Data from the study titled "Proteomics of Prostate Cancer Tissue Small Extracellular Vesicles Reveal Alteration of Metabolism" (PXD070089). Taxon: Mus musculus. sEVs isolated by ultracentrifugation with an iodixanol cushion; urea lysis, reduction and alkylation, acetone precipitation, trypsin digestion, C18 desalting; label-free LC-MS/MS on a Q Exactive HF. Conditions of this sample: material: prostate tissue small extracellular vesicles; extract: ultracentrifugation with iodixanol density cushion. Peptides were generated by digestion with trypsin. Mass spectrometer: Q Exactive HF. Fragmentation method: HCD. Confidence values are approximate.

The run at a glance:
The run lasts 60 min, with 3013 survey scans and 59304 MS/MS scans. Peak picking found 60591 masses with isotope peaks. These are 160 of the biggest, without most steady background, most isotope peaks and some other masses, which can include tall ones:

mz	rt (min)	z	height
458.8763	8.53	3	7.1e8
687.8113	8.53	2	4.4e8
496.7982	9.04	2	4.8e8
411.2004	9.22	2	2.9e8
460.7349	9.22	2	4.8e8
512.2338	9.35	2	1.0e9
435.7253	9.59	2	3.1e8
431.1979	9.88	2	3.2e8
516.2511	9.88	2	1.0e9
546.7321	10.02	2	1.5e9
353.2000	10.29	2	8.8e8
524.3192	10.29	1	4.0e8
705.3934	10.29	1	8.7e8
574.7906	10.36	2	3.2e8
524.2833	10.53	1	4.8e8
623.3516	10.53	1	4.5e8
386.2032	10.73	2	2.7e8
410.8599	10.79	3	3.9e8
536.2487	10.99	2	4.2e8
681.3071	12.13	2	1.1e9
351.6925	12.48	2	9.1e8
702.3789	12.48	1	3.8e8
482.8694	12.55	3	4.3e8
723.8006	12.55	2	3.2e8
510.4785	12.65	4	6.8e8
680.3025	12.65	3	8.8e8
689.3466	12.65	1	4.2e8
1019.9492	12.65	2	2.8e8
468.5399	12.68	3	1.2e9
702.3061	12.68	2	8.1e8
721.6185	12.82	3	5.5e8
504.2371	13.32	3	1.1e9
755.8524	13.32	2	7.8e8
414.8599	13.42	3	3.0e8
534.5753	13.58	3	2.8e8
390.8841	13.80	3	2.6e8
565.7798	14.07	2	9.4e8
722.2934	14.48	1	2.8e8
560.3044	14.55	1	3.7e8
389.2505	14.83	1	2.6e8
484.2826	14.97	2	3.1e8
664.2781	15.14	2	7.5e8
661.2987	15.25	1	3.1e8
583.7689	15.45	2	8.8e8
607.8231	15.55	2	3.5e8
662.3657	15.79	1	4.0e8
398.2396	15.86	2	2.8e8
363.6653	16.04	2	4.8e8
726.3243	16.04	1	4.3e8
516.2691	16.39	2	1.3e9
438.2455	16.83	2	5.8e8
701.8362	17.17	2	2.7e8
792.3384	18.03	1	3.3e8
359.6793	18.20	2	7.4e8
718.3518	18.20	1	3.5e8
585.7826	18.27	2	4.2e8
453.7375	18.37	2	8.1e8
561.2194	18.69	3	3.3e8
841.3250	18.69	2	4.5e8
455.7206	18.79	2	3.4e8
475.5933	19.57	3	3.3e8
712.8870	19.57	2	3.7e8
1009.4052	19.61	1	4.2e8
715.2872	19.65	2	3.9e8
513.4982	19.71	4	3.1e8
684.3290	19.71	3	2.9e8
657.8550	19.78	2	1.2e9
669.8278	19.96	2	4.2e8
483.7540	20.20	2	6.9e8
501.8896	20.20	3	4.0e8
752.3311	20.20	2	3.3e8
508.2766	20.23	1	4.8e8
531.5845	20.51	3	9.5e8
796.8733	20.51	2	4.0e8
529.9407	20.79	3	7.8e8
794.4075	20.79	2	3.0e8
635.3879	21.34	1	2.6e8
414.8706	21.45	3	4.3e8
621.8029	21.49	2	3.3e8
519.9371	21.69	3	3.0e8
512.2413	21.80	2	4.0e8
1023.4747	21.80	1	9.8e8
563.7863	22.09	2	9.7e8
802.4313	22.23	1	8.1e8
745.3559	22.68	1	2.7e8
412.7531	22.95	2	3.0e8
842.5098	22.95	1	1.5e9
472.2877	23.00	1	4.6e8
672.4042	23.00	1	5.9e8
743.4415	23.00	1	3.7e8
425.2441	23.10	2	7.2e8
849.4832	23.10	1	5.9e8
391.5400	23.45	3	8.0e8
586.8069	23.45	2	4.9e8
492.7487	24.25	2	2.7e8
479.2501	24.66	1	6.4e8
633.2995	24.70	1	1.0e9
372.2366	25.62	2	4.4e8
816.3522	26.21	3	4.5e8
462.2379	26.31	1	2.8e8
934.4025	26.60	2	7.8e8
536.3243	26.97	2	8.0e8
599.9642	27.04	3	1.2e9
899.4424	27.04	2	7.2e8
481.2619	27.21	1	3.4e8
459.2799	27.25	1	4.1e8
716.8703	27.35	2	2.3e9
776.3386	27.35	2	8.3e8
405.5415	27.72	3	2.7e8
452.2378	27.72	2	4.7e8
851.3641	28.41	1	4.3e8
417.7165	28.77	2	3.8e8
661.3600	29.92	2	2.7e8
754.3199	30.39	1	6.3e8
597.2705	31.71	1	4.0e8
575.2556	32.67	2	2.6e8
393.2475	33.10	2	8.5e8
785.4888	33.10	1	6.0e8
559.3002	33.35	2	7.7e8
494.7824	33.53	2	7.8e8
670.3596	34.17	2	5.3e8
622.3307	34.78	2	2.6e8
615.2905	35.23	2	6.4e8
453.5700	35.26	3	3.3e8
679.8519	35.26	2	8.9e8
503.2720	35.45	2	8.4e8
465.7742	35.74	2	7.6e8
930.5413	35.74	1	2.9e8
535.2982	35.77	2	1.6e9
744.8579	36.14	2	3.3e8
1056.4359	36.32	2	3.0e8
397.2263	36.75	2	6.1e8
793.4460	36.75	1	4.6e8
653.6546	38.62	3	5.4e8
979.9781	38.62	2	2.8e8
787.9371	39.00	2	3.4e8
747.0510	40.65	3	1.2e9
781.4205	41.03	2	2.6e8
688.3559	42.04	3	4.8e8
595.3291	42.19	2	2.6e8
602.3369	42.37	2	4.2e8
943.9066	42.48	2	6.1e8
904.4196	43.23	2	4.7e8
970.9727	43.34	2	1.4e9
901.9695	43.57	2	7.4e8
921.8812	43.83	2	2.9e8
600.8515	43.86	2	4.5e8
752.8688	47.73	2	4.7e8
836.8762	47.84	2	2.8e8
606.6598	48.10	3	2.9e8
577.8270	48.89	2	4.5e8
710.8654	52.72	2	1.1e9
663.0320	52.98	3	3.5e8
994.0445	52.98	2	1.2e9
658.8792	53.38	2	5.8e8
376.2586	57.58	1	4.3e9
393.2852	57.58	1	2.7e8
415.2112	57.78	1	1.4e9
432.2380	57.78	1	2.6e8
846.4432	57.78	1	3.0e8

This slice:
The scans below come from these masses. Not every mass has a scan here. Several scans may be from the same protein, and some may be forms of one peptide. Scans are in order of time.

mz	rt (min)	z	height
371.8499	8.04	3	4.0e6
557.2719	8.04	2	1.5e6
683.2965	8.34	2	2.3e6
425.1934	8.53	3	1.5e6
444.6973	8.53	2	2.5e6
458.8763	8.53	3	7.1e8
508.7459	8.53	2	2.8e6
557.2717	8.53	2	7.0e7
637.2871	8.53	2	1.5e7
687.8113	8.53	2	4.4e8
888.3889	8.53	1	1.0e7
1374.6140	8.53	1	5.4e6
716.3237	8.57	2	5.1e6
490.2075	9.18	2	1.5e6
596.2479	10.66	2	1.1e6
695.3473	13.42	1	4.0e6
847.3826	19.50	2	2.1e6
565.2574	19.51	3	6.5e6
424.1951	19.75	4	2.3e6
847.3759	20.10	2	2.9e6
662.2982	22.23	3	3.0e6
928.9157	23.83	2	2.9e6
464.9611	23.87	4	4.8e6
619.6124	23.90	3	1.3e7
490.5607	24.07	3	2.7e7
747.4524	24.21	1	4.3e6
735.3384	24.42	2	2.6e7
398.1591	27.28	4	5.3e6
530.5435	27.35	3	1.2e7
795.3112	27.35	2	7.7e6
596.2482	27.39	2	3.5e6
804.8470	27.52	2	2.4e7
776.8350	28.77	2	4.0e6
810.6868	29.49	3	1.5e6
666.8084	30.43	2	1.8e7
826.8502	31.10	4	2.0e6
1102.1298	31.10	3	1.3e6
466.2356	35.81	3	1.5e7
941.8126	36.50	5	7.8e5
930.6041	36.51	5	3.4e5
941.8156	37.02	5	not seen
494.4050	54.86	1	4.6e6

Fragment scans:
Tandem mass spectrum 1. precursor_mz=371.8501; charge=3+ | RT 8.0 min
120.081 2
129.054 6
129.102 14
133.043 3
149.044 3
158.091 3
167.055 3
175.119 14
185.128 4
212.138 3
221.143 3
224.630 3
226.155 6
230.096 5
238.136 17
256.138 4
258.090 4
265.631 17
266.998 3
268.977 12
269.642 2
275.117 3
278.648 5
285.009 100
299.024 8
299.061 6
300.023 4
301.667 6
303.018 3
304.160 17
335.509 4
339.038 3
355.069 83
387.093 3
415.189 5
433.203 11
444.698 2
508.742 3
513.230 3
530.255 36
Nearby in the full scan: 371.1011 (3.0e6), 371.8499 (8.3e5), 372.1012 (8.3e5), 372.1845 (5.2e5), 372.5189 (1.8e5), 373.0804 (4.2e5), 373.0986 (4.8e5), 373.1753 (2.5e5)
Possible identities:
* PKPC(+57.02)TPEER (confidence 99%)
Source protein: Mucin-2 (Fcgbpl1, E9PVG8)
Identified fragments:
133.04: immonium C(cam)
158.09: y1-NH3
175.12: y1
226.16: b2
265.63: y4^2
304.16: y2
415.19: y3-H2O
433.20: y3
444.70: y7^2
508.74: y8^2
513.23: y4-NH3
530.26: y4

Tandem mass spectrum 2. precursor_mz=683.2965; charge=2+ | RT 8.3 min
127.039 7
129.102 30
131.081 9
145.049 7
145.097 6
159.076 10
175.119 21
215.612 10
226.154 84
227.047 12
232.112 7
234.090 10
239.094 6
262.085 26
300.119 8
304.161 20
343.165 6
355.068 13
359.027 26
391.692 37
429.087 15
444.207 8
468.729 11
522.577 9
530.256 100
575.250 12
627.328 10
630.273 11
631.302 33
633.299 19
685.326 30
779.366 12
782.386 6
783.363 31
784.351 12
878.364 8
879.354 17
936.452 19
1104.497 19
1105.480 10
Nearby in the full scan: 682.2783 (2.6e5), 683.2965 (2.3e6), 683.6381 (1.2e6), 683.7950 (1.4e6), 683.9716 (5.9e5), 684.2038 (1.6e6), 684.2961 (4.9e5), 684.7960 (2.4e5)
Relative to scan 1, this peptide measures about 252.05 Da heavier. Recurring here: that scan's y1, y2 and y4.
Possible identities:
* TC(+57.02)PKPC(+47.98)TPEER (confidence 85%)
* none of these (confidence 15%)
Source protein: Mucin-2 (Fcgbpl1, E9PVG8)
Identified fragments:
175.12: y1
234.09: a2
262.09: b2
304.16: y2
530.26: y4
575.25: internal-PKPC(+47.98)T
631.30: y5
879.35: y7
1104.50: y9

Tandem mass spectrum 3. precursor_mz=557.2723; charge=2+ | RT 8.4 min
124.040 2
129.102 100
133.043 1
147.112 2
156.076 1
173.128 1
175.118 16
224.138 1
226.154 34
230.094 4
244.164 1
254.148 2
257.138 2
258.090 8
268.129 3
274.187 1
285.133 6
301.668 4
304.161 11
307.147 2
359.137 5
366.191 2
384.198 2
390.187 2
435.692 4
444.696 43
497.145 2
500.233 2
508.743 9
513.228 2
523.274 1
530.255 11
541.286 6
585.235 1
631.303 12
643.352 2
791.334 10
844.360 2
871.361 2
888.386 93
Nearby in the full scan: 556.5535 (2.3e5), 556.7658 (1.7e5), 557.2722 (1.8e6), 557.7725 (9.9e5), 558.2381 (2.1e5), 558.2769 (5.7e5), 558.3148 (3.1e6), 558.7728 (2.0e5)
Same neutral mass as scan 1, at another charge and at about the same time. Shared peaks include that scan's b2, y1, y2, y4, y7^2 and y8^2.
Possible identities:
* PKPC(+57.02)TPEER (confidence 99%)
Source protein: Mucin-2 (Fcgbpl1, E9PVG8)
Identified fragments:
133.04: immonium C(cam)
175.12: y1
226.15: b2
230.09: internal-PC(+57.02)-CO
258.09: internal-PC(+57.02)
304.16: y2
307.15: y5-H2O^2
359.14: internal-PC(+57.02)T
435.69: y7-H2O^2
444.70: y7^2
500.23: y8-NH3^2
508.74: y8^2
513.23: y4-NH3
530.26: y4
585.24: internal-PC(+57.02)TPE
631.30: y5
791.33: y6
871.36: y7-NH3
888.39: y7

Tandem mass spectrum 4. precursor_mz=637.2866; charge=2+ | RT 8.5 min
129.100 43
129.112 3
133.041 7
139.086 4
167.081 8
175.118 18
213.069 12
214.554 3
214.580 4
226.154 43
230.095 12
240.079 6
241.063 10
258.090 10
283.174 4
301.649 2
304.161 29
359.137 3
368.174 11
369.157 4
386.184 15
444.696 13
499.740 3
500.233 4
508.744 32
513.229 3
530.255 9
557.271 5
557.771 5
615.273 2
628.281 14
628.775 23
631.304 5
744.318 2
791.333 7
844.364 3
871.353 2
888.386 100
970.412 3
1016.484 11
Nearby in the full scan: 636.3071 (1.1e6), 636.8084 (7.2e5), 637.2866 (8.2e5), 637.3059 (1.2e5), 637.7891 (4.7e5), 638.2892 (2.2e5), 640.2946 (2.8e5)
Compared with scan 3, this peptide measures about 160.03 Da heavier. The two peak together, so the shorter may have broken off the longer in the ion source. The peaks in common include scan 3's y1, y2, y4, y5, y6, y7, y7^2 and y8^2. Shifted by that mass: scan 3's b2 to 386.18 (b3 here).
Possible identities:
* C(+57.02)PKPC(+57.02)TPEER (confidence 99%)
Source protein: Mucin-2 (Fcgbpl1, E9PVG8)
Identified fragments:
129.11: immonium R
133.04: a1
175.12: y1
226.15: internal-PK
230.10: a2
240.08: b2-H2O
258.09: b2
304.16: y2
359.14: internal-PC(+57.02)T
368.17: b3-H2O
369.16: b3-NH3
386.18: b3
444.70: y7^2
499.74: y8-H2O^2
500.23: y8-NH3^2
508.74: y8^2
513.23: y4-NH3
530.26: y4
557.27: y9^2
557.77: y9^2+i
628.28: prec-H2O^2
628.78: prec-NH3^2
631.30: y5
744.32: b6
791.33: y6
871.35: y7-NH3
888.39: y7
970.41: b8
1016.48: y8

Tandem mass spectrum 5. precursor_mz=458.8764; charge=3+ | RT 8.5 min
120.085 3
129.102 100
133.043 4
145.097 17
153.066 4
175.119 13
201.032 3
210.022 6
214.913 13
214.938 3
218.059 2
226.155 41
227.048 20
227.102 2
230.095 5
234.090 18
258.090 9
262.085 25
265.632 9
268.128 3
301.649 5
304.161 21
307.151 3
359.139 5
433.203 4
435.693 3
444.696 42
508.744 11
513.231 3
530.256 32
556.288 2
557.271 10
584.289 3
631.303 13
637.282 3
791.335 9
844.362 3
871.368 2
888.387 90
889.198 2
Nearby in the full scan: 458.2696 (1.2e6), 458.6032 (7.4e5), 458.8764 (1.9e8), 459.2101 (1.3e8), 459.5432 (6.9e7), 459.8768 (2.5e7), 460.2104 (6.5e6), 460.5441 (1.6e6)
Compared with scan 2, the neutral mass is about 9.03 Da heavier. The peaks in common include scan 2's b2, y1, y2, y4 and y5. Shifted by that mass: scan 2's y7 to 888.39.
Possible identities:
* TC(+57.02)PKPC(+57.02)TPEER (confidence 99%)
Source protein: Mucin-2 (Fcgbpl1, E9PVG8)
Identified fragments:
133.04: immonium C(cam)
175.12: y1
226.16: internal-PK
227.10: internal-PE
230.10: internal-C(+57.02)P-CO
234.09: a2
258.09: internal-C(+57.02)P
262.09: b2
265.63: y4^2
304.16: y2
307.15: y5-H2O^2
359.14: b3
433.20: y3
435.69: y7-H2O^2
444.70: y7^2
508.74: y8^2
513.23: y4-NH3
530.26: y4
556.29: a5
557.27: y9^2
584.29: b5
631.30: y5
637.28: y10^2
791.34: y6
871.37: y7-NH3
888.39: y7

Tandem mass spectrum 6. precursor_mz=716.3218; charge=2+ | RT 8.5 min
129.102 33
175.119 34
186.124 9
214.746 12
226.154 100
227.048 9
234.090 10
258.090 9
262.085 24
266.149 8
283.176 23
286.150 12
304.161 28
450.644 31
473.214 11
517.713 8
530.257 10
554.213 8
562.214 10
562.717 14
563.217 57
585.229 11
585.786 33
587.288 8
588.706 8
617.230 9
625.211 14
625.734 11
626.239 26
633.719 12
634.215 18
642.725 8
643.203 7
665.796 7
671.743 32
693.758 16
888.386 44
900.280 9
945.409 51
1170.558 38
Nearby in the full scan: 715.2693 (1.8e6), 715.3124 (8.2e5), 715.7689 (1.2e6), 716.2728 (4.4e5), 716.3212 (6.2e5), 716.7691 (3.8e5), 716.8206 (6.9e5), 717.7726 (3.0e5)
Possible identities:
* TC(+57.02)PKPC(+57.02)TPE(+57.02)ER (confidence 45%)
* TC(+57.02)PK(+57.02)PC(+57.02)TPEER (confidence 20%)
* none of these (confidence 35%)
Source protein: Mucin-2 (Fcgbpl1, E9PVG8), if the peptide is right
Identified fragments, assuming the first:
175.12: y1
234.09: a2
262.09: b2
286.15: y2-H2O
304.16: y2
473.21: y7^2
585.79: y9^2
665.80: y10^2
945.41: y7
1170.56: y9

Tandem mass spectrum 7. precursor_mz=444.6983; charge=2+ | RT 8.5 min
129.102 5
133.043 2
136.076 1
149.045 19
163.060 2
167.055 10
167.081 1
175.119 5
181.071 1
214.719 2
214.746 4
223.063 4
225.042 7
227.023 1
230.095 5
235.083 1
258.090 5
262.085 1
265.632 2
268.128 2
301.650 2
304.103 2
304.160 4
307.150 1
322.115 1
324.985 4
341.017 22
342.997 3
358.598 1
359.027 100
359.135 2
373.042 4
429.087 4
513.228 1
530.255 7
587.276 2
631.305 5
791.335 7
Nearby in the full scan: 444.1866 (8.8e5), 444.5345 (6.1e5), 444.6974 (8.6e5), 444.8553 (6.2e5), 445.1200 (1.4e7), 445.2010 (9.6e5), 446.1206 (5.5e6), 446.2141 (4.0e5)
Relative to scan 1, the neutral mass is about 225.15 Da lighter. Recurring here: scan 1's y1, y2, y4 and y4^2.
Possible identities:
* PC(+57.02)TPEER (confidence 98%)
Source protein: Mucin-2 (Fcgbpl1, E9PVG8)
Identified fragments:
133.04: immonium C(cam)
175.12: y1
230.10: a2
258.09: b2
265.63: y4^2
304.16: y2
307.15: y5-H2O^2
359.14: b3
513.23: y4-NH3
530.26: y4
631.31: y5
791.34: y6

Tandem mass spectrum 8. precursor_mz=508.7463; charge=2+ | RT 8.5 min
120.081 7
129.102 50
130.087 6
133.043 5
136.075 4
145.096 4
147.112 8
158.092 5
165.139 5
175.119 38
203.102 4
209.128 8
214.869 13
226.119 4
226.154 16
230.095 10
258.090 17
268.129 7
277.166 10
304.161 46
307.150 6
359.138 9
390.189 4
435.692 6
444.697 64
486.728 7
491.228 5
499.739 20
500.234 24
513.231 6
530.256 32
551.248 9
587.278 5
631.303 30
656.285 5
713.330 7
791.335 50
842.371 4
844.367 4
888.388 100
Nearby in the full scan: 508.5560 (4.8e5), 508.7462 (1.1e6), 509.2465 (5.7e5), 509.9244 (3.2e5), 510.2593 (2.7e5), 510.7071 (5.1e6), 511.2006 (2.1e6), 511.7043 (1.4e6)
Compared with scan 1, this peptide measures about 97.05 Da lighter. Recurring here: scan 1's y1, y2, y4 and y7^2.
Possible identities:
* KPC(+57.02)TPEER (confidence 99%)
Source protein: Mucin-2 (Fcgbpl1, E9PVG8)
Identified fragments:
133.04: immonium C(cam)
158.09: y1-NH3
175.12: y1
209.13: b2-NH3
226.15: b2
230.10: internal-PC(+57.02)-CO
258.09: internal-PC(+57.02)
304.16: y2
307.15: y5-H2O^2
359.14: internal-PC(+57.02)T
435.69: y7-H2O^2
444.70: y7^2
499.74: prec-H2O^2
500.23: prec-NH3^2
513.23: y4-NH3
530.26: y4
631.30: y5
713.33: b6
791.34: y6
842.37: b7
888.39: y7

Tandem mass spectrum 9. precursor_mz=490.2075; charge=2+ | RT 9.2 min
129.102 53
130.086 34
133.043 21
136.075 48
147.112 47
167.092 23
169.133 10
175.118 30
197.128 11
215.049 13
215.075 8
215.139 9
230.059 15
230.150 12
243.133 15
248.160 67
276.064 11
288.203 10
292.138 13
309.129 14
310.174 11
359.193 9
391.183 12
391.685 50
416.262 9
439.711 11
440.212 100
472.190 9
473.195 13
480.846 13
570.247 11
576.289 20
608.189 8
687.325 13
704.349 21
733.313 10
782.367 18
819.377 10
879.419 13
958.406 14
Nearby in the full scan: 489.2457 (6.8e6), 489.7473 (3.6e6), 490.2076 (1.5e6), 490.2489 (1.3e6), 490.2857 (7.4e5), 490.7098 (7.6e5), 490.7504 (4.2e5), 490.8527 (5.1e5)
Possible identities:
* C(+57.02)DQC(+57.02)QLR (confidence 99%)
Source protein: Mucin-2 (Fcgbpl1, E9PVG8)
Identified fragments:
133.04: a1
175.12: y1
276.06: b2
288.20: y2
416.26: y3
576.29: y4
687.33: y5-NH3
704.35: y5
819.38: y6

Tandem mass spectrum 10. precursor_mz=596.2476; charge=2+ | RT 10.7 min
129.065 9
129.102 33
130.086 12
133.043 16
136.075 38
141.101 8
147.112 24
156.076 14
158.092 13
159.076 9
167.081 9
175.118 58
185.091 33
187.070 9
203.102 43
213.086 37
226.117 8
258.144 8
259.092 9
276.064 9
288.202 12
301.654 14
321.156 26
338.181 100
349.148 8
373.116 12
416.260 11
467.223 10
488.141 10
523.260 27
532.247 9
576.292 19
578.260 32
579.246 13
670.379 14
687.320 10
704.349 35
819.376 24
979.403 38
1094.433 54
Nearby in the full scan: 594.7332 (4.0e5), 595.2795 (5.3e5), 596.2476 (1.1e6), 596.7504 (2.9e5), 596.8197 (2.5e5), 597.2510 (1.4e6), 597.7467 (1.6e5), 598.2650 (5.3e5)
Relative to scan 9, this peptide measures about 212.08 Da heavier. The peaks in common include scan 9's y1, y2, y3, y4, y5 and y6. Shifted by that mass: that scan's b2 to 488.14 (b4 here).
Possible identities:
* PDC(+57.02)DQC(+57.02)QLR (confidence 99%)
Source protein: Mucin-2 (Fcgbpl1, E9PVG8)
Identified fragments:
133.04: immonium C(cam)
158.09: y1-NH3
175.12: y1
185.09: a2
213.09: b2
276.06: internal-DC(+57.02)
288.20: y2
373.12: b3
416.26: y3
488.14: b4
576.29: y4
687.32: y5-NH3
704.35: y5
819.38: y6
979.40: y7
1094.43: y8

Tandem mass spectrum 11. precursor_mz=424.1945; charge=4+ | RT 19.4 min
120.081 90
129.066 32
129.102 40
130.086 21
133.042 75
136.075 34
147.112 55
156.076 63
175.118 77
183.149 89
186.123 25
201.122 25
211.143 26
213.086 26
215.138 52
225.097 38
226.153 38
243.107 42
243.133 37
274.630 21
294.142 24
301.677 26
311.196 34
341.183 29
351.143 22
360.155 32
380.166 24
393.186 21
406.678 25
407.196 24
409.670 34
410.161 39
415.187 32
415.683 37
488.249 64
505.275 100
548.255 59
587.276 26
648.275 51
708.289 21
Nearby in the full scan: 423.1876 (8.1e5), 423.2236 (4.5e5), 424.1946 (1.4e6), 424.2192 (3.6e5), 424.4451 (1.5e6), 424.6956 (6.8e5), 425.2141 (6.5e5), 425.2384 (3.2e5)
Possible identities:
* KPDFC(+57.02)PLQC(+57.02)PAHSH (confidence 99%)
Source protein: Mucin-2 (Fcgbpl1, E9PVG8)
Identified fragments:
120.08: immonium F
133.04: immonium C(cam)
156.08: y1
225.10: y2-H2O
226.15: b2
243.11: y2
274.63: y5^2
341.18: b3
360.16: internal-PDF
380.17: y3
393.19: internal-PAHS
409.67: y7-H2O^2
410.16: y7-NH3^2
488.25: b4
548.26: y5
648.28: b5
708.29: y6

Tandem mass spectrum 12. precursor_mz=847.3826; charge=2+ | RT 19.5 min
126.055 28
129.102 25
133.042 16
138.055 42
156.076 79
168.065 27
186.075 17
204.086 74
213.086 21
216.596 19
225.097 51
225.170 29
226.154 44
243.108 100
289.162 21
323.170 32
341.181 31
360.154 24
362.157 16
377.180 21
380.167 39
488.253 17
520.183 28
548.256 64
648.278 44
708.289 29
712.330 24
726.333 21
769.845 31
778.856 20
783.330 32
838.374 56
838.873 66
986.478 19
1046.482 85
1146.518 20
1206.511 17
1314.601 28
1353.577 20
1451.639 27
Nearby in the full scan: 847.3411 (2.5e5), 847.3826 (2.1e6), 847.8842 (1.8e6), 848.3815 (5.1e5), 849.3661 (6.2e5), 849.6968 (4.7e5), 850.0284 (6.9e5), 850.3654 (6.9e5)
The same neutral mass as scan 11, in a different charge state and at about the same time. Shared peaks include that scan's b3, b4, b5, y1, y2, y3, y5 and y6.
Possible identities:
* KPDFC(+57.02)PLQC(+57.02)PAHSH (confidence 99%)
Source protein: Mucin-2 (Fcgbpl1, E9PVG8)
Identified fragments:
133.04: immonium C(cam)
156.08: y1
213.09: internal-PD
225.10: y2-H2O
226.15: b2
243.11: y2
323.17: b3-H2O
341.18: b3
360.15: internal-PDF
362.16: y3-H2O
380.17: y3
488.25: b4
520.18: internal-PDFC(+57.02)
548.26: y5
648.28: b5
708.29: y6
726.33: b12^2
769.85: b13^2
783.33: y13^2
838.37: prec-H2O^2
838.87: prec-NH3^2
986.48: b8
1046.48: y9
1206.51: y10
1314.60: b11
1353.58: y11
1451.64: b12

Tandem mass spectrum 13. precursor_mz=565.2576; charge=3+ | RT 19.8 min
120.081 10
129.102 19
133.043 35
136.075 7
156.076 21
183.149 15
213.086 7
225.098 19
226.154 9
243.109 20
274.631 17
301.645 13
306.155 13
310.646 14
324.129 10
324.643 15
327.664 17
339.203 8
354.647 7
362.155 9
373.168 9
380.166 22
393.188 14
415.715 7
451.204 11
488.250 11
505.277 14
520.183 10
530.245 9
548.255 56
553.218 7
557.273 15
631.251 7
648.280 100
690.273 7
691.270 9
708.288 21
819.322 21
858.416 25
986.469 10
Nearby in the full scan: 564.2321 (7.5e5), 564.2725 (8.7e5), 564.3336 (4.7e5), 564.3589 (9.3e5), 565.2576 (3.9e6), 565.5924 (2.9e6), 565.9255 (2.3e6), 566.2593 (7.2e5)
Same neutral mass as scan 12, in a different charge state and at about the same time. The peaks in common include scan 12's b4, b5, b8, y1, y2, y3, y5 and y6.
Possible identities:
* KPDFC(+57.02)PLQC(+57.02)PAHSH (confidence 99%)
Source protein: Mucin-2 (Fcgbpl1, E9PVG8)
Identified fragments:
120.08: immonium F
133.04: immonium C(cam)
156.08: y1
213.09: internal-PD
225.10: y2-H2O
226.15: b2
243.11: y2
274.63: y5^2
306.16: internal-PAH
324.64: b5^2
339.20: internal-PLQ
354.65: y6^2
362.16: y3-H2O
373.17: b6^2
380.17: y3
393.19: internal-PAHS
451.20: y4
488.25: b4
520.18: internal-PDFC(+57.02)
530.25: y5-H2O
548.26: y5
631.25: b5-NH3
648.28: b5
690.27: y6-H2O
708.29: y6
819.32: y7-NH3
858.42: b7
986.47: b8

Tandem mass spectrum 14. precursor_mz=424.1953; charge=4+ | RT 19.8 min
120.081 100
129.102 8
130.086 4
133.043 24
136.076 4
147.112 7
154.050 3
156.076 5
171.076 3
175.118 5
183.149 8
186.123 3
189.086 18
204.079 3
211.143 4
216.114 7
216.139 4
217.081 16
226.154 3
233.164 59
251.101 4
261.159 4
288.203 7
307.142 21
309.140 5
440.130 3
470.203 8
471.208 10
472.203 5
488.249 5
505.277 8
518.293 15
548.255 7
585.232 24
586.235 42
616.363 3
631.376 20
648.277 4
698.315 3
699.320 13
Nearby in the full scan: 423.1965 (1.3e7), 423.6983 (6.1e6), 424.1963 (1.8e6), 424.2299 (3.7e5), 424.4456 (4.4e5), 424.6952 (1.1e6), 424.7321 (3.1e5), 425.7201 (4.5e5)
The same neutral mass as scan 13, at another charge and at about the same time. The peaks in common include scan 13's b2, b4, b5, y1 and y5.
Possible identities:
* KPDFC(+57.02)PLQC(+57.02)PAHSH (confidence 60%)
* none of these (confidence 40%)
Source protein: Mucin-2 (Fcgbpl1, E9PVG8), if the peptide is right
Identified fragments:
120.08: immonium F
133.04: immonium C(cam)
156.08: y1
226.15: b2
488.25: b4
548.26: y5
648.28: b5

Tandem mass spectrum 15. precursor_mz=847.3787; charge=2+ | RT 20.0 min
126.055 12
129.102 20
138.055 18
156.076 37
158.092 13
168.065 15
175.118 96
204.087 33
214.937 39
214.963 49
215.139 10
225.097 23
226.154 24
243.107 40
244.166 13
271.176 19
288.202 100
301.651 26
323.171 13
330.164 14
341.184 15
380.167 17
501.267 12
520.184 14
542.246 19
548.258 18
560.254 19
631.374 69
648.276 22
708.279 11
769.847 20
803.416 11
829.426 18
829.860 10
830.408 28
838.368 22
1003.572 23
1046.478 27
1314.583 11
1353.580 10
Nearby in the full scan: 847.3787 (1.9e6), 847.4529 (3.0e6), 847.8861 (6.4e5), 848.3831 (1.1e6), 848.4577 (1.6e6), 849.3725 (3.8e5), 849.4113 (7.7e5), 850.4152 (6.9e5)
Same neutral mass as scan 11, in a different charge state. The peaks in common include scan 11's b2, b3, b5, y1, y2, y3, y5 and y6.
Possible identities:
* KPDFC(+57.02)PLQC(+57.02)PAHSH (confidence 99%)
Source protein: Mucin-2 (Fcgbpl1, E9PVG8)
Identified fragments:
156.08: y1
225.10: y2-H2O
226.15: b2
243.11: y2
323.17: b3-H2O
341.18: b3
380.17: y3
520.18: internal-PDFC(+57.02)
548.26: y5
648.28: b5
708.28: y6
769.85: b13^2
838.37: prec-H2O^2
1046.48: y9
1314.58: b11
1353.58: y11

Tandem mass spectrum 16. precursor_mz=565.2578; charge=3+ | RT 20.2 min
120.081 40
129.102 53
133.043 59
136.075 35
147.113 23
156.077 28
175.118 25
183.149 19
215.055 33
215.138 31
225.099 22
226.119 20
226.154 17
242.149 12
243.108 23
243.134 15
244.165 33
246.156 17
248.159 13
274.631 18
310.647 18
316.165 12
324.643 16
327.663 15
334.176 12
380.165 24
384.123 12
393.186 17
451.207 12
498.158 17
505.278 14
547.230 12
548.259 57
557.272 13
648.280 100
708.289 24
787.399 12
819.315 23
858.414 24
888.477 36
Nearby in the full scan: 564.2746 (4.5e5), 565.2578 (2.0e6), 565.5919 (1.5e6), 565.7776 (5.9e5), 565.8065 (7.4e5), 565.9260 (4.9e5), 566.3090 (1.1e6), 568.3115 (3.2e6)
The same precursor as scan 13 and at about the same time. Recurring here: that scan's b7, y1, y2, y3, y4, y5, y5^2 and y6.
Possible identities:
* KPDFC(+57.02)PLQC(+57.02)PAHSH (confidence 99%)
Source protein: Mucin-2 (Fcgbpl1, E9PVG8)
Identified fragments:
120.08: immonium F
133.04: immonium C(cam)
156.08: y1
225.10: y2-H2O
226.15: b2
242.15: internal-LQ
243.11: y2
274.63: y5^2
324.64: b5^2
380.17: y3
393.19: internal-PAHS
451.21: y4
548.26: y5
648.28: b5
708.29: y6
819.32: y7-NH3
858.41: b7

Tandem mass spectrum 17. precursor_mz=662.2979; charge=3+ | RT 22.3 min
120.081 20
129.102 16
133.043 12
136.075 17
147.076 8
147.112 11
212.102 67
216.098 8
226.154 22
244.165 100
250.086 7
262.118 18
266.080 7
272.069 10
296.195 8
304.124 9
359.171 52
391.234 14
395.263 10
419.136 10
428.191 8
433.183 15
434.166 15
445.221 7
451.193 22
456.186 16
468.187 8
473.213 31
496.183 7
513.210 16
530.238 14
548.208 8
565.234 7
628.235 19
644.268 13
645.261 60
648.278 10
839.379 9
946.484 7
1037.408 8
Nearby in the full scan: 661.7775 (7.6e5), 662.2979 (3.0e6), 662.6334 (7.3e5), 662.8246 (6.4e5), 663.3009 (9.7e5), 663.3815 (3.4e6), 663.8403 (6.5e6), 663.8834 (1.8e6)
Relative to scan 16, this peptide measures about 291.12 Da heavier. The peaks in common include that scan's b2 and b5. Shifted by that mass: that scan's y5 to 839.38 (y7 here).
Possible identities:
* KPDFC(+57.02)PLQC(+57.02)PAHSHYQ (confidence 60%)
* none of these (confidence 40%)
Source protein: Mucin-2 (Fcgbpl1, E9PVG8), if the peptide is right
Identified fragments:
120.08: immonium F
133.04: immonium C(cam)
136.08: immonium Y
147.08: y1
226.15: b2
565.23: b9-NH3^2
648.28: b5
839.38: y7

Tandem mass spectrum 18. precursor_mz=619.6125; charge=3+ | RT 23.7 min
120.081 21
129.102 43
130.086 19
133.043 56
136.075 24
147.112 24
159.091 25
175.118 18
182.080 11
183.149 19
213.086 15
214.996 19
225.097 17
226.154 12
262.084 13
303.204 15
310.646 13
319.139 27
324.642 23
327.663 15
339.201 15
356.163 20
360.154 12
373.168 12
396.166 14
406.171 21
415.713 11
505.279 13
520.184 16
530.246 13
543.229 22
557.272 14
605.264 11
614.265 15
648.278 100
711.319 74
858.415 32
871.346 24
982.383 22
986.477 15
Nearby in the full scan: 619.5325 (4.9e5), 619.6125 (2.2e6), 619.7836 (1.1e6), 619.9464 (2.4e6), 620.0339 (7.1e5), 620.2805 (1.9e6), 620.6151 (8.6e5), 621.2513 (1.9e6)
Against scan 16, this peptide measures about 163.06 Da heavier. Shared peaks include scan 16's b2, b5, b5^2 and b7. Shifted by that mass: scan 16's y1 to 319.14 (y2 here), y2 to 406.17 (y3 here), y3 to 543.23 (y4 here), y4 to 614.27 (y5 here), y5 to 711.32 (y6 here).
Possible identities:
* KPDFC(+57.02)PLQC(+57.02)PAHSHY (confidence 99%)
Source protein: Mucin-2 (Fcgbpl1, E9PVG8)
Identified fragments:
120.08: immonium F
133.04: immonium C(cam)
136.08: immonium Y
182.08: y1
213.09: internal-PD
225.10: internal-HS
226.15: b2
319.14: y2
324.64: b5^2
339.20: internal-PLQ
356.16: y6^2
360.15: internal-PDF
373.17: b6^2
406.17: y3
520.18: internal-PDFC(+57.02)
530.25: internal-PAHSH
543.23: y4
614.27: y5
648.28: b5
711.32: y6
858.42: b7
871.35: y7
982.38: y8-NH3
986.48: b8

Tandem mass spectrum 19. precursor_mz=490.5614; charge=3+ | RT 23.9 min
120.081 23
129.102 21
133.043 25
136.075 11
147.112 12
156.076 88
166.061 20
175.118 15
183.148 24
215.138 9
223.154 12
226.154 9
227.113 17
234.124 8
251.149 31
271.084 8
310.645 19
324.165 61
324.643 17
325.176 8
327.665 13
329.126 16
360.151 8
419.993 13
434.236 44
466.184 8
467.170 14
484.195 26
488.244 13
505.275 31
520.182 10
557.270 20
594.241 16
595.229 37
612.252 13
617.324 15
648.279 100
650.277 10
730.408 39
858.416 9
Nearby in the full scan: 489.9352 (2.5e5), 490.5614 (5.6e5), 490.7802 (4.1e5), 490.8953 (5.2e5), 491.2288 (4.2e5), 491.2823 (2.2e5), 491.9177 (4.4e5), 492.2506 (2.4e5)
Against scan 15, this peptide measures about 224.08 Da lighter. Shared peaks include that scan's b2, b5 and y1. Shifted by that mass: scan 15's y6 to 484.20 (y4 here).
Possible identities:
* KPDFC(+57.02)PLQC(+57.02)PAH (confidence 99%)
Source protein: Mucin-2 (Fcgbpl1, E9PVG8)
Identified fragments:
120.08: immonium F
133.04: immonium C(cam)
156.08: y1
226.15: b2
227.11: y2
324.17: y3
324.64: b5^2
329.13: internal-C(+57.02)PA
360.15: internal-PDF
466.18: y4-H2O
484.20: y4
488.24: b4
520.18: internal-PDFC(+57.02)
595.23: y5-NH3
612.25: y5
648.28: b5
858.42: b7

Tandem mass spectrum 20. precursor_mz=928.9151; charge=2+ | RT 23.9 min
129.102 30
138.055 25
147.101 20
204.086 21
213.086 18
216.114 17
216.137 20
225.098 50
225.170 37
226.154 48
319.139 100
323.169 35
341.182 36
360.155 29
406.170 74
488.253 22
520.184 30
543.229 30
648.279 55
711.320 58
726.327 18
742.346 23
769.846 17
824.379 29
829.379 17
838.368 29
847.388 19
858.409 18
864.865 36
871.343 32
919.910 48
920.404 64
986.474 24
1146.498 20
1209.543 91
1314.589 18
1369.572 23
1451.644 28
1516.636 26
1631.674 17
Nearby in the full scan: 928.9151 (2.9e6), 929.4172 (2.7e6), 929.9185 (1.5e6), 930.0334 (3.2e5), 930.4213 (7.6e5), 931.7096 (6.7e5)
Same neutral mass as scan 18, in a different charge state and at about the same time. Shared peaks include scan 18's b5, b7, b8, y2, y3, y4, y6 and y7.
Possible identities:
* KPDFC(+57.02)PLQC(+57.02)PAHSHY (confidence 99%)
Source protein: Mucin-2 (Fcgbpl1, E9PVG8)
Identified fragments:
213.09: internal-PD
225.10: internal-HS
226.15: b2
319.14: y2
323.17: b3-H2O
341.18: b3
360.16: internal-PDF
406.17: y3
488.25: b4
520.18: internal-PDFC(+57.02)
543.23: y4
648.28: b5
711.32: y6
726.33: b12^2
769.85: b13^2
829.38: b14-H2O^2
838.37: b14^2
858.41: b7
864.87: y14^2
871.34: y7
919.91: prec-H2O^2
920.40: prec-NH3^2
986.47: b8
1146.50: b9
1209.54: y10
1314.59: b11
1369.57: y11
1451.64: b12
1516.64: y12
1631.67: y13

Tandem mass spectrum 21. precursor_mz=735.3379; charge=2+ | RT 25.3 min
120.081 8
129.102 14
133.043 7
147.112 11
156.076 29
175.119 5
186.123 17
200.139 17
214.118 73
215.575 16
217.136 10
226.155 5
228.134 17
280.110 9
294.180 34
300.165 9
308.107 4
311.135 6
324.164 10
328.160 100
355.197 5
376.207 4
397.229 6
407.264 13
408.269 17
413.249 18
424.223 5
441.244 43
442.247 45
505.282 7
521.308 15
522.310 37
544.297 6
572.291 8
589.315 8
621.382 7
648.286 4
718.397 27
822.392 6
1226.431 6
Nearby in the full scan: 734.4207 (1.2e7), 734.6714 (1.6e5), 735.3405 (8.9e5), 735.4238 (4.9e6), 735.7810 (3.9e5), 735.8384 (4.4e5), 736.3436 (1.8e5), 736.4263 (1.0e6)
Same neutral mass as scan 19, in a different charge state. The peaks in common include scan 19's b2, b5, y1 and y3.
Possible identities:
* KPDFC(+57.02)PLQC(+57.02)PAH (confidence 60%)
* none of these (confidence 40%)
Source protein: Mucin-2 (Fcgbpl1, E9PVG8), if the peptide is right
Identified fragments:
120.08: immonium F
133.04: immonium C(cam)
156.08: y1
226.16: b2
324.16: y3
648.29: b5
822.39: y7

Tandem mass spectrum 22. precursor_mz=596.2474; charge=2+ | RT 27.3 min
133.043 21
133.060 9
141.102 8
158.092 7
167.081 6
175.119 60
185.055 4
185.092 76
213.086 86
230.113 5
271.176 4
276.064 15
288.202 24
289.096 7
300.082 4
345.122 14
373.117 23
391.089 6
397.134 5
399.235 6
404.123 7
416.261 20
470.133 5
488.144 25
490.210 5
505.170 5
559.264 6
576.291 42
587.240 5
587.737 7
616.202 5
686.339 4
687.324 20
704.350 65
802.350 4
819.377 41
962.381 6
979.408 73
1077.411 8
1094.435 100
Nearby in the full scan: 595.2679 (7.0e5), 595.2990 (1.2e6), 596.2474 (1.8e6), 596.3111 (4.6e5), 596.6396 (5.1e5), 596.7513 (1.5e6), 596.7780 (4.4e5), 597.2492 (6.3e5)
The same precursor as scan 10, but 17 min later. Recurring here: that scan's y1, y2, y3, y4, y5, y6, y7 and y8.
Possible identities:
* PDC(+57.02)DQC(+57.02)QLR (confidence 99%)
Source protein: Mucin-2 (Fcgbpl1, E9PVG8)
Identified fragments:
133.04: immonium C(cam)
158.09: y1-NH3
175.12: y1
185.09: a2
213.09: b2
271.18: y2-NH3
276.06: internal-DC(+57.02)
288.20: y2
289.10: internal-QC(+57.02)
345.12: a3
373.12: b3
391.09: internal-DC(+57.02)D
399.24: y3-NH3
404.12: internal-C(+57.02)DQ
416.26: y3
470.13: b4-H2O
488.14: b4
490.21: y7^2
559.26: y4-NH3
576.29: y4
587.24: prec-H2O^2
587.74: prec-NH3^2
616.20: b5
687.32: y5-NH3
704.35: y5
802.35: y6-NH3
819.38: y6
962.38: y7-NH3
979.41: y7
1077.41: y8-NH3
1094.44: y8

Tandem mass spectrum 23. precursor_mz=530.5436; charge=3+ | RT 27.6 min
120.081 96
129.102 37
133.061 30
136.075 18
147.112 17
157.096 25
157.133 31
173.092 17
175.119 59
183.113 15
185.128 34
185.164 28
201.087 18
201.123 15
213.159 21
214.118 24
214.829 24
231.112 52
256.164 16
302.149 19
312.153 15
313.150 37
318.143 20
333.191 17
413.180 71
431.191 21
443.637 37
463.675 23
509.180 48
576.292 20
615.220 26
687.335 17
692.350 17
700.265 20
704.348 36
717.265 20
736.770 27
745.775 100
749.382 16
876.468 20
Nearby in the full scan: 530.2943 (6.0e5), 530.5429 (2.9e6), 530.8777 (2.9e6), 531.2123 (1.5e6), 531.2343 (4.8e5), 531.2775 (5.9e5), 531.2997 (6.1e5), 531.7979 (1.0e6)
Compared with scan 10, this peptide measures about 398.13 Da heavier. Shared peaks include scan 10's y1, y4 and y5.
Possible identities:
* VGGFPDC(+57.02)DQC(+57.02)QLR + a calcium ion in place of two protons (+37.947 Da) (site open) (confidence 90%)
Source protein: Mucin-2 (Fcgbpl1, E9PVG8)
Identified fragments:
120.08: immonium F
129.10: a2
157.10: b2
175.12: y1
214.12: b3
302.15: internal-GFP
576.29: y4
615.22: y9^2
704.35: y5
717.27: y11^2
736.77: y12-H2O^2
745.78: y12^2

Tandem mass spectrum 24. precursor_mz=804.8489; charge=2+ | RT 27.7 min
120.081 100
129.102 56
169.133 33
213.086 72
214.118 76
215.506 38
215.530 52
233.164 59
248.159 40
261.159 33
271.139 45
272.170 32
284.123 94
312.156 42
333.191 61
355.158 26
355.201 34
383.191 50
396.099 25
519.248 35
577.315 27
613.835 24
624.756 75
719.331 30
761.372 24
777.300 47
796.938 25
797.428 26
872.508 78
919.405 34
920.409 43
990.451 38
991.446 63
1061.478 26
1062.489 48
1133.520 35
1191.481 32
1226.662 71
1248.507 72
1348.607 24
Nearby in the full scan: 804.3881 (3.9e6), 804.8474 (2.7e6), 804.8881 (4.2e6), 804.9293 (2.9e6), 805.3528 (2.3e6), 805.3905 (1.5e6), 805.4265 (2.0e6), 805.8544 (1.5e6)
Possible identities: unknown

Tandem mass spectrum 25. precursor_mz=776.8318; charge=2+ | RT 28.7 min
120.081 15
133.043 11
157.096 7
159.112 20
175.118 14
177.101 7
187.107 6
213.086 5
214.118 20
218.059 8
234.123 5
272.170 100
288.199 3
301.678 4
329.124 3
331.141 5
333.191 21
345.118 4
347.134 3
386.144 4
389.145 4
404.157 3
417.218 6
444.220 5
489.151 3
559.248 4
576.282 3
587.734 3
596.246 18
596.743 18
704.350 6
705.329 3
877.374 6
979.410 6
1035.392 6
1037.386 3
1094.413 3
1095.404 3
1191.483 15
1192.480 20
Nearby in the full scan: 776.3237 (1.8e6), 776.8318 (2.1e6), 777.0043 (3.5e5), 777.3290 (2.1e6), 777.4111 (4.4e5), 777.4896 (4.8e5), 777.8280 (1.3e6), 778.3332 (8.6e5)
Possible identities:
* VGGFPDC(+57.02)DQC(+57.02)QLR as its M+1 isotope (confidence 75%)
* none of these (confidence 25%)
Source protein: Mucin-2 (Fcgbpl1, E9PVG8), if the peptide is right
Identified fragments:
120.08: immonium F
133.04: immonium C(cam)
157.10: b2
175.12: y1
214.12: b3
288.20: y2
587.73: y9-NH3^2
596.25: y9^2
596.74: y9^2+i
704.35: y5
979.41: y7
1191.48: y9
1192.48: y9+i

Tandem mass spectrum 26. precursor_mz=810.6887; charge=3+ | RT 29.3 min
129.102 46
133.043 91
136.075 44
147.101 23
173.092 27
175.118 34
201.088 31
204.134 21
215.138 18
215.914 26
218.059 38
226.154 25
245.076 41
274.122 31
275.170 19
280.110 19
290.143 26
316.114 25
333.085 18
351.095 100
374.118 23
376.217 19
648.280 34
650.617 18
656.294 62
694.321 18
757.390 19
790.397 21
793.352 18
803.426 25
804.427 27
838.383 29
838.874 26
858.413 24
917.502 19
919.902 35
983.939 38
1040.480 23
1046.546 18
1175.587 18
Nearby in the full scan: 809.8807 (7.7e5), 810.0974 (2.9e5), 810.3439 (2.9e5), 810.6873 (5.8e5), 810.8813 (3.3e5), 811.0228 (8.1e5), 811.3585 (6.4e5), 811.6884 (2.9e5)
Against scan 18, the neutral mass is about 573.23 Da heavier. Shared peaks include scan 18's b2, b5 and b7.
Possible identities:
* KPDFC(+57.02)PLQC(+57.02)PAHSHYQLC(+57.02)GD (confidence 90%)
Source protein: Mucin-2 (Fcgbpl1, E9PVG8)
Identified fragments:
133.04: immonium C(cam)
136.08: immonium Y
226.15: b2
333.09: y3-H2O
351.10: y3
648.28: b5
838.38: b14^2
858.41: b7
919.90: b15^2
983.94: b16^2
1040.48: b17^2

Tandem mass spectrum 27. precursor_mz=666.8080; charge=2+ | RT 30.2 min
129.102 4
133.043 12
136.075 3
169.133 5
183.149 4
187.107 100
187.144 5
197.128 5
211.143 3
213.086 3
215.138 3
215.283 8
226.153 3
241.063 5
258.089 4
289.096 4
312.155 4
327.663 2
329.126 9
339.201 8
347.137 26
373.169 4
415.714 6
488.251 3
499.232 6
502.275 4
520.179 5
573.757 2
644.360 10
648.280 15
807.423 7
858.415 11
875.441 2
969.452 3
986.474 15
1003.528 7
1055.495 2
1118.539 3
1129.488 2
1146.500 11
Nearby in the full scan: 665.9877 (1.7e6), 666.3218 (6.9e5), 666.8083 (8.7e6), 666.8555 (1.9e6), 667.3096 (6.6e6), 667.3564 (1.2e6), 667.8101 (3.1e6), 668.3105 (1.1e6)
Against scan 19, the neutral mass is about 137.06 Da lighter. Recurring here: scan 19's b2, b4, b5 and b7. Shifted by that mass: scan 19's y3 to 187.11 (y2 here), y4 to 347.14 (y3 here).
Possible identities:
* KPDFC(+57.02)PLQC(+57.02)PA (confidence 99%)
Source protein: Mucin-2 (Fcgbpl1, E9PVG8)
Identified fragments:
133.04: immonium C(cam)
183.15: internal-PL-CO
187.11: y2
211.14: internal-PL
213.09: internal-PD
226.15: b2
258.09: internal-C(+57.02)P
289.10: internal-QC(+57.02)
329.13: y3-H2O
339.20: internal-PLQ
347.14: y3
373.17: b6^2
488.25: b4
499.23: internal-C(+57.02)PLQ
573.76: b9^2
648.28: b5
858.42: b7
969.45: b8-NH3
986.47: b8
1129.49: b9-NH3
1146.50: b9

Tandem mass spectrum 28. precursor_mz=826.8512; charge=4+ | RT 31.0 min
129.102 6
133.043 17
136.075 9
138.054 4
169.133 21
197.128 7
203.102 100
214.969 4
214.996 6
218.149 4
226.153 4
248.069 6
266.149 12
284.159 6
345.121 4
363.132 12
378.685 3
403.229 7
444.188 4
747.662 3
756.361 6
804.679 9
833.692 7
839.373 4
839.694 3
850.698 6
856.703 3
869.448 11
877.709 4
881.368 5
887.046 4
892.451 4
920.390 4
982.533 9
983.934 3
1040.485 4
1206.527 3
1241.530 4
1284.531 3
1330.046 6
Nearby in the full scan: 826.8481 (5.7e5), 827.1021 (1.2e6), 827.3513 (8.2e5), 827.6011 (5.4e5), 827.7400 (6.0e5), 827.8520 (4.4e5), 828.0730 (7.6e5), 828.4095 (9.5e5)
Compared with scan 26, the neutral mass is about 874.33 Da heavier. Recurring here: that scan's b2, b16^2 and b17^2.
Possible identities:
* KPDFC(+57.02)PLQC(+57.02)PAHSHYQLC(+57.02)GDSC(+57.02)PVSC(+57.02)PS (confidence 90%)
Source protein: Mucin-2 (Fcgbpl1, E9PVG8)
Identified fragments:
133.04: immonium C(cam)
136.08: immonium Y
169.13: internal-PV-CO
197.13: internal-PV
203.10: y2
226.15: b2
248.07: internal-SC(+57.02)
266.15: internal-PVS-H2O
284.16: internal-PVS
345.12: y3-H2O
363.13: y3
444.19: internal-SC(+57.02)PV
804.68: b20^3
833.69: b21^3
983.93: b16^2
1040.49: b17^2
1206.53: b20^2
1241.53: b21-NH3^2
1330.05: b22^2

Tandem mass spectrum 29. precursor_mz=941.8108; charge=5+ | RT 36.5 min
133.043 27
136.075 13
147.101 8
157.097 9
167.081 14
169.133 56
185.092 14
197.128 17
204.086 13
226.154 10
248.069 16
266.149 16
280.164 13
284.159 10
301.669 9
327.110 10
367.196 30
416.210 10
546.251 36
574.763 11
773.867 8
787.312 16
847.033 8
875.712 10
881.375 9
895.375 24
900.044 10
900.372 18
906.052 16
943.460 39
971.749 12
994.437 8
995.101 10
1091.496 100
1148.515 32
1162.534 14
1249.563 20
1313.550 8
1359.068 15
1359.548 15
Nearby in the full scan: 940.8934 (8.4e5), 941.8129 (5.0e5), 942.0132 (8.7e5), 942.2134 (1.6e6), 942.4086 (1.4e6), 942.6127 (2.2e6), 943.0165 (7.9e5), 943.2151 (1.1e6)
Possible identities:
* KPDFC(+57.02)PLQC(+57.02)PAHSHYQLC(+57.02)GD(+57.02)SC(+57.02)PVSC(+57.02)PSLSAPVGC(+57.02)ETIC(+57.02)R (confidence 15%)
* KPDFC(+57.02)PLQC(+57.02)PAH(+57.02)SHYQLC(+57.02)GDSC(+57.02)PVSC(+57.02)PSLSAPVGC(+57.02)ETIC(+57.02)R (confidence 5%)
* KPDFC(+57.02)PLQC(+57.02)PAHSH(+57.02)YQLC(+57.02)GDSC(+57.02)PVSC(+57.02)PSLSAPVGC(+57.02)ETIC(+57.02)R (confidence 5%)
* KPD(+57.02)FC(+57.02)PLQC(+57.02)PAHSHYQLC(+57.02)GDSC(+57.02)PVSC(+57.02)PSLSAPVGC(+57.02)ETIC(+57.02)R (confidence 5%)
* none of these (confidence 70%)
Source protein: Mucin-2 (Fcgbpl1, E9PVG8), if the peptide is right
Identified fragments, assuming the first:
133.04: immonium C(cam)
136.08: immonium Y
226.15: b2
266.15: internal-PVS-H2O
284.16: internal-PVS
546.25: y9^2
773.87: y14^2
895.38: y7
994.44: y8
1091.50: y9
1162.53: y10
1249.56: y11
1313.55: y23^2

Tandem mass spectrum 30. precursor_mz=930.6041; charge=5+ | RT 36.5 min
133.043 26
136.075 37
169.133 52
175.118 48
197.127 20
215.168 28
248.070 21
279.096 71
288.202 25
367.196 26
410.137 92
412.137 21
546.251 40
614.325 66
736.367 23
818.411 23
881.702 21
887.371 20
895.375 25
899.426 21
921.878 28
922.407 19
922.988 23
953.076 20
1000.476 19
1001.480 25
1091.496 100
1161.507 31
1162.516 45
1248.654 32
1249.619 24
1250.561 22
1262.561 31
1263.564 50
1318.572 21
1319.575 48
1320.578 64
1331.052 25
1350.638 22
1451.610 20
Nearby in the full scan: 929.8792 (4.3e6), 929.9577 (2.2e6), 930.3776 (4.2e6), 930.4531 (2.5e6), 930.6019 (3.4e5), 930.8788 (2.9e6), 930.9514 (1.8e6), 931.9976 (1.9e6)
Possible identities:
* KPDFC(+57.02)PLQC(+57.02)PAHSHYQ(+0.98)LC(+57.02)GDSC(+57.02)PVSC(+57.02)PSLSAPVGC(+57.02)ETIC(+57.02)R (confidence 15%)
* KPDFC(+57.02)PLQ(+0.98)C(+57.02)PAHSHYQLC(+57.02)GDSC(+57.02)PVSC(+57.02)PSLSAPVGC(+57.02)ETIC(+57.02)R (confidence 15%)
* KPDFC(+57.02)PLQC(+57.02)PAHSHYQLC(+57.02)GDSC(+57.02)PVSC(+57.02)PSLSAPVGC(+57.02)ETIC(+57.02)R as its M+1 isotope (confidence 10%)
* none of these (confidence 60%)
Source protein: Mucin-2 (Fcgbpl1, E9PVG8), if the peptide is right
Identified fragments, assuming the first:
133.04: immonium C(cam)
136.08: immonium Y
175.12: y1
546.25: y9^2
887.37: b22^3
895.38: y7
1091.50: y9

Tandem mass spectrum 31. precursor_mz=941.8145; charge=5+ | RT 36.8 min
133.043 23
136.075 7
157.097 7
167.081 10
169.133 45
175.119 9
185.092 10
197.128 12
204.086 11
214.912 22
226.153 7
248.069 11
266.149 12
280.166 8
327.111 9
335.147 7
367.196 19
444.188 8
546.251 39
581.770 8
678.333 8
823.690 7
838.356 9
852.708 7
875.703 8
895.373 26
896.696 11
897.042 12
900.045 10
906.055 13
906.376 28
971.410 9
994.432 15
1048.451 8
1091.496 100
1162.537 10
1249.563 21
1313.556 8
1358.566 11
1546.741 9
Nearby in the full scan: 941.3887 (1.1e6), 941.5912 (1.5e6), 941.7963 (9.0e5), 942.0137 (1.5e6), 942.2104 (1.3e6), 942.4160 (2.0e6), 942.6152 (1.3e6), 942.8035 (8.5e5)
Possible identities:
* KPDFC(+57.02)PLQC(+57.02)PAHSHYQLC(+57.02)GD(+57.02)SC(+57.02)PVSC(+57.02)PSLSAPVGC(+57.02)ETIC(+57.02)R (confidence 10%)
* KPDFC(+57.02)PLQC(+57.02)PAH(+57.02)SHYQLC(+57.02)GDSC(+57.02)PVSC(+57.02)PSLSAPVGC(+57.02)ETIC(+57.02)R (confidence 10%)
* KPDFC(+57.02)PLQC(+57.02)PAHSH(+57.02)YQLC(+57.02)GDSC(+57.02)PVSC(+57.02)PSLSAPVGC(+57.02)ETIC(+57.02)R (confidence 10%)
* KPD(+57.02)FC(+57.02)PLQC(+57.02)PAHSHYQLC(+57.02)GDSC(+57.02)PVSC(+57.02)PSLSAPVGC(+57.02)ETIC(+57.02)R (confidence 10%)
* none of these (confidence 60%)
Source protein: Mucin-2 (Fcgbpl1, E9PVG8), if the peptide is right
Identified fragments, assuming the first:
133.04: immonium C(cam)
136.08: immonium Y
157.10: internal-VG
167.08: internal-PS-H2O
169.13: internal-PV-CO
175.12: y1
185.09: internal-PS
197.13: internal-PV
226.15: b2
248.07: internal-SC(+57.02)
335.15: y2
444.19: internal-SC(+57.02)PV
546.25: y9^2
581.77: y10^2
678.33: y5
823.69: b20^3
838.36: y6
852.71: b21^3
895.37: y7
906.06: b22^3
971.41: b24^3
994.43: y8
1091.50: y9
1162.54: y10
1249.56: y11
1313.56: y23^2
1358.57: b22^2
1546.74: y14

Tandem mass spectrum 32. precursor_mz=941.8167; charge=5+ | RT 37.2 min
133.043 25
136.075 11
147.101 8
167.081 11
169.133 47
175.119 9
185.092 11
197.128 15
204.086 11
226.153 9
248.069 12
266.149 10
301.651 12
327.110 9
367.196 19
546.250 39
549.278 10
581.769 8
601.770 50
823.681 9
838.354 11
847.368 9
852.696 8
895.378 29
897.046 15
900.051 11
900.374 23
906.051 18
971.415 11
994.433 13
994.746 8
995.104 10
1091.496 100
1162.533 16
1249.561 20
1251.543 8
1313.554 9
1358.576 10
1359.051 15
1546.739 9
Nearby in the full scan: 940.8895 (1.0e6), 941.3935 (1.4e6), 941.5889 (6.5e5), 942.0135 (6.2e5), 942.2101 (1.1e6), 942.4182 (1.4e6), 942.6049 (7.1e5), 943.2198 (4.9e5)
Possible identities:
* KPDFC(+57.02)PLQC(+57.02)PAHSHYQLC(+57.02)GD(+57.02)SC(+57.02)PVSC(+57.02)PSLSAPVGC(+57.02)ETIC(+57.02)R (confidence 10%)
* KPDFC(+57.02)PLQC(+57.02)PAH(+57.02)SHYQLC(+57.02)GDSC(+57.02)PVSC(+57.02)PSLSAPVGC(+57.02)ETIC(+57.02)R (confidence 10%)
* KPDFC(+57.02)PLQC(+57.02)PAHSH(+57.02)YQLC(+57.02)GDSC(+57.02)PVSC(+57.02)PSLSAPVGC(+57.02)ETIC(+57.02)R (confidence 10%)
* KPD(+57.02)FC(+57.02)PLQC(+57.02)PAHSHYQLC(+57.02)GDSC(+57.02)PVSC(+57.02)PSLSAPVGC(+57.02)ETIC(+57.02)R (confidence 10%)
* none of these (confidence 60%)
Source protein: Mucin-2 (Fcgbpl1, E9PVG8), if the peptide is right
Identified fragments, assuming the first:
133.04: immonium C(cam)
136.08: immonium Y
167.08: internal-PS-H2O
169.13: internal-PV-CO
175.12: y1
185.09: internal-PS
197.13: internal-PV
226.15: b2
248.07: internal-SC(+57.02)
546.25: y9^2
549.28: y4
581.77: y10^2
823.68: b20^3
838.35: y6
852.70: b21^3
895.38: y7
906.05: b22^3
971.42: b24^3
994.43: y8
1091.50: y9
1162.53: y10
1249.56: y11
1313.55: y23^2
1358.58: b22^2
1546.74: y14

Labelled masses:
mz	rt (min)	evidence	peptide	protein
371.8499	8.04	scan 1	PKPC(+57.02)TPEER	Fcgbpl1
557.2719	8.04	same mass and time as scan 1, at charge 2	PKPC(+57.02)TPEER	Fcgbpl1
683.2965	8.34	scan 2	TC(+57.02)PKPC(+47.98)TPEER	Fcgbpl1
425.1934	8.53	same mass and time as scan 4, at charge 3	C(+57.02)PKPC(+57.02)TPEER	Fcgbpl1
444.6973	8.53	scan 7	PC(+57.02)TPEER	Fcgbpl1
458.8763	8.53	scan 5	TC(+57.02)PKPC(+57.02)TPEER	Fcgbpl1
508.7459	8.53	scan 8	KPC(+57.02)TPEER	Fcgbpl1
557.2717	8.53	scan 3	PKPC(+57.02)TPEER	Fcgbpl1
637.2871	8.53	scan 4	C(+57.02)PKPC(+57.02)TPEER	Fcgbpl1
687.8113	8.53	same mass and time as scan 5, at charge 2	TC(+57.02)PKPC(+57.02)TPEER	Fcgbpl1
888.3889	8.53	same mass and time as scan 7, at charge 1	PC(+57.02)TPEER	Fcgbpl1
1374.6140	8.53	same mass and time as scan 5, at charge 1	TC(+57.02)PKPC(+57.02)TPEER	Fcgbpl1
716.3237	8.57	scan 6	TC(+57.02)PKPC(+57.02)TPE(+57.02)ER (only a guess)	Fcgbpl1, if the peptide is right
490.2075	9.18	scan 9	C(+57.02)DQC(+57.02)QLR	Fcgbpl1
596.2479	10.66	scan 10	PDC(+57.02)DQC(+57.02)QLR	Fcgbpl1
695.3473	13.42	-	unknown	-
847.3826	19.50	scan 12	KPDFC(+57.02)PLQC(+57.02)PAHSH	Fcgbpl1
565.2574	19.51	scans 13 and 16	KPDFC(+57.02)PLQC(+57.02)PAHSH	Fcgbpl1
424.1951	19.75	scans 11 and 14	KPDFC(+57.02)PLQC(+57.02)PAHSH	Fcgbpl1
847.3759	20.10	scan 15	KPDFC(+57.02)PLQC(+57.02)PAHSH	Fcgbpl1
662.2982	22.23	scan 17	KPDFC(+57.02)PLQC(+57.02)PAHSHYQ (uncertain)	Fcgbpl1, if the peptide is right
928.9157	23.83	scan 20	KPDFC(+57.02)PLQC(+57.02)PAHSHY	Fcgbpl1
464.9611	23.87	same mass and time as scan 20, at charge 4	KPDFC(+57.02)PLQC(+57.02)PAHSHY	Fcgbpl1
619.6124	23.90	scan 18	KPDFC(+57.02)PLQC(+57.02)PAHSHY	Fcgbpl1
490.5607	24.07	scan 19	KPDFC(+57.02)PLQC(+57.02)PAH	Fcgbpl1
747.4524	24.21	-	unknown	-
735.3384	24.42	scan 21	KPDFC(+57.02)PLQC(+57.02)PAH (uncertain)	Fcgbpl1, if the peptide is right
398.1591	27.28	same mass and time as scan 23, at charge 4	VGGFPDC(+57.02)DQC(+57.02)QLR + a calcium ion in place of two protons (+37.947 Da) (site open)	Fcgbpl1
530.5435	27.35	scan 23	VGGFPDC(+57.02)DQC(+57.02)QLR and a calcium ion in place of two protons (+37.947 Da), position not fixed by the fragments	Fcgbpl1
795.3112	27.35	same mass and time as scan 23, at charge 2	VGGFPDC(+57.02)DQC(+57.02)QLR with a calcium ion in place of two protons (+37.947 Da); the site is not settled	Fcgbpl1
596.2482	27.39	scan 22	PDC(+57.02)DQC(+57.02)QLR	Fcgbpl1
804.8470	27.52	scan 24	unknown	-
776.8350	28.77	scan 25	VGGFPDC(+57.02)DQC(+57.02)QLR as its M+1 isotope (uncertain)	Fcgbpl1, if the peptide is right
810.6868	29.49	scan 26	KPDFC(+57.02)PLQC(+57.02)PAHSHYQLC(+57.02)GD	Fcgbpl1
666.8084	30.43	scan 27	KPDFC(+57.02)PLQC(+57.02)PA	Fcgbpl1
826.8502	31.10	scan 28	KPDFC(+57.02)PLQC(+57.02)PAHSHYQLC(+57.02)GDSC(+57.02)PVSC(+57.02)PS	Fcgbpl1
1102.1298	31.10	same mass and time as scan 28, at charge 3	KPDFC(+57.02)PLQC(+57.02)PAHSHYQLC(+57.02)GDSC(+57.02)PVSC(+57.02)PS	Fcgbpl1
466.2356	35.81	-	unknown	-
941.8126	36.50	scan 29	KPDFC(+57.02)PLQC(+57.02)PAHSHYQLC(+57.02)GD(+57.02)SC(+57.02)PVSC(+57.02)PSLSAPVGC(+57.02)ETIC(+57.02)R (only a guess)	Fcgbpl1, if the peptide is right
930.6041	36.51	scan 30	KPDFC(+57.02)PLQC(+57.02)PAHSHYQ(+0.98)LC(+57.02)GDSC(+57.02)PVSC(+57.02)PSLSAPVGC(+57.02)ETIC(+57.02)R (only a guess)	Fcgbpl1, if the peptide is right
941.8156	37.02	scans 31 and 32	KPDFC(+57.02)PLQC(+57.02)PAHSHYQLC(+57.02)GD(+57.02)SC(+57.02)PVSC(+57.02)PSLSAPVGC(+57.02)ETIC(+57.02)R (only a guess)	Fcgbpl1, if the peptide is right
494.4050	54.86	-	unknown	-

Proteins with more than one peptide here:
- Scans 1, 2, 3, 4, 5, 7, 8, 9, 10, 11, 12, 13, 15, 16, 18, 19, 20, 22, 23, 26, 27 and 28: 14 peptides of Mucin-2 (Fcgbpl1, E9PVG8). These scans cover residues 1813-1836 and 1908-1935 of its 2581 residues. Scans 6, 14, 17, 21, 25, 29, 30, 31 and 32 may belong here too.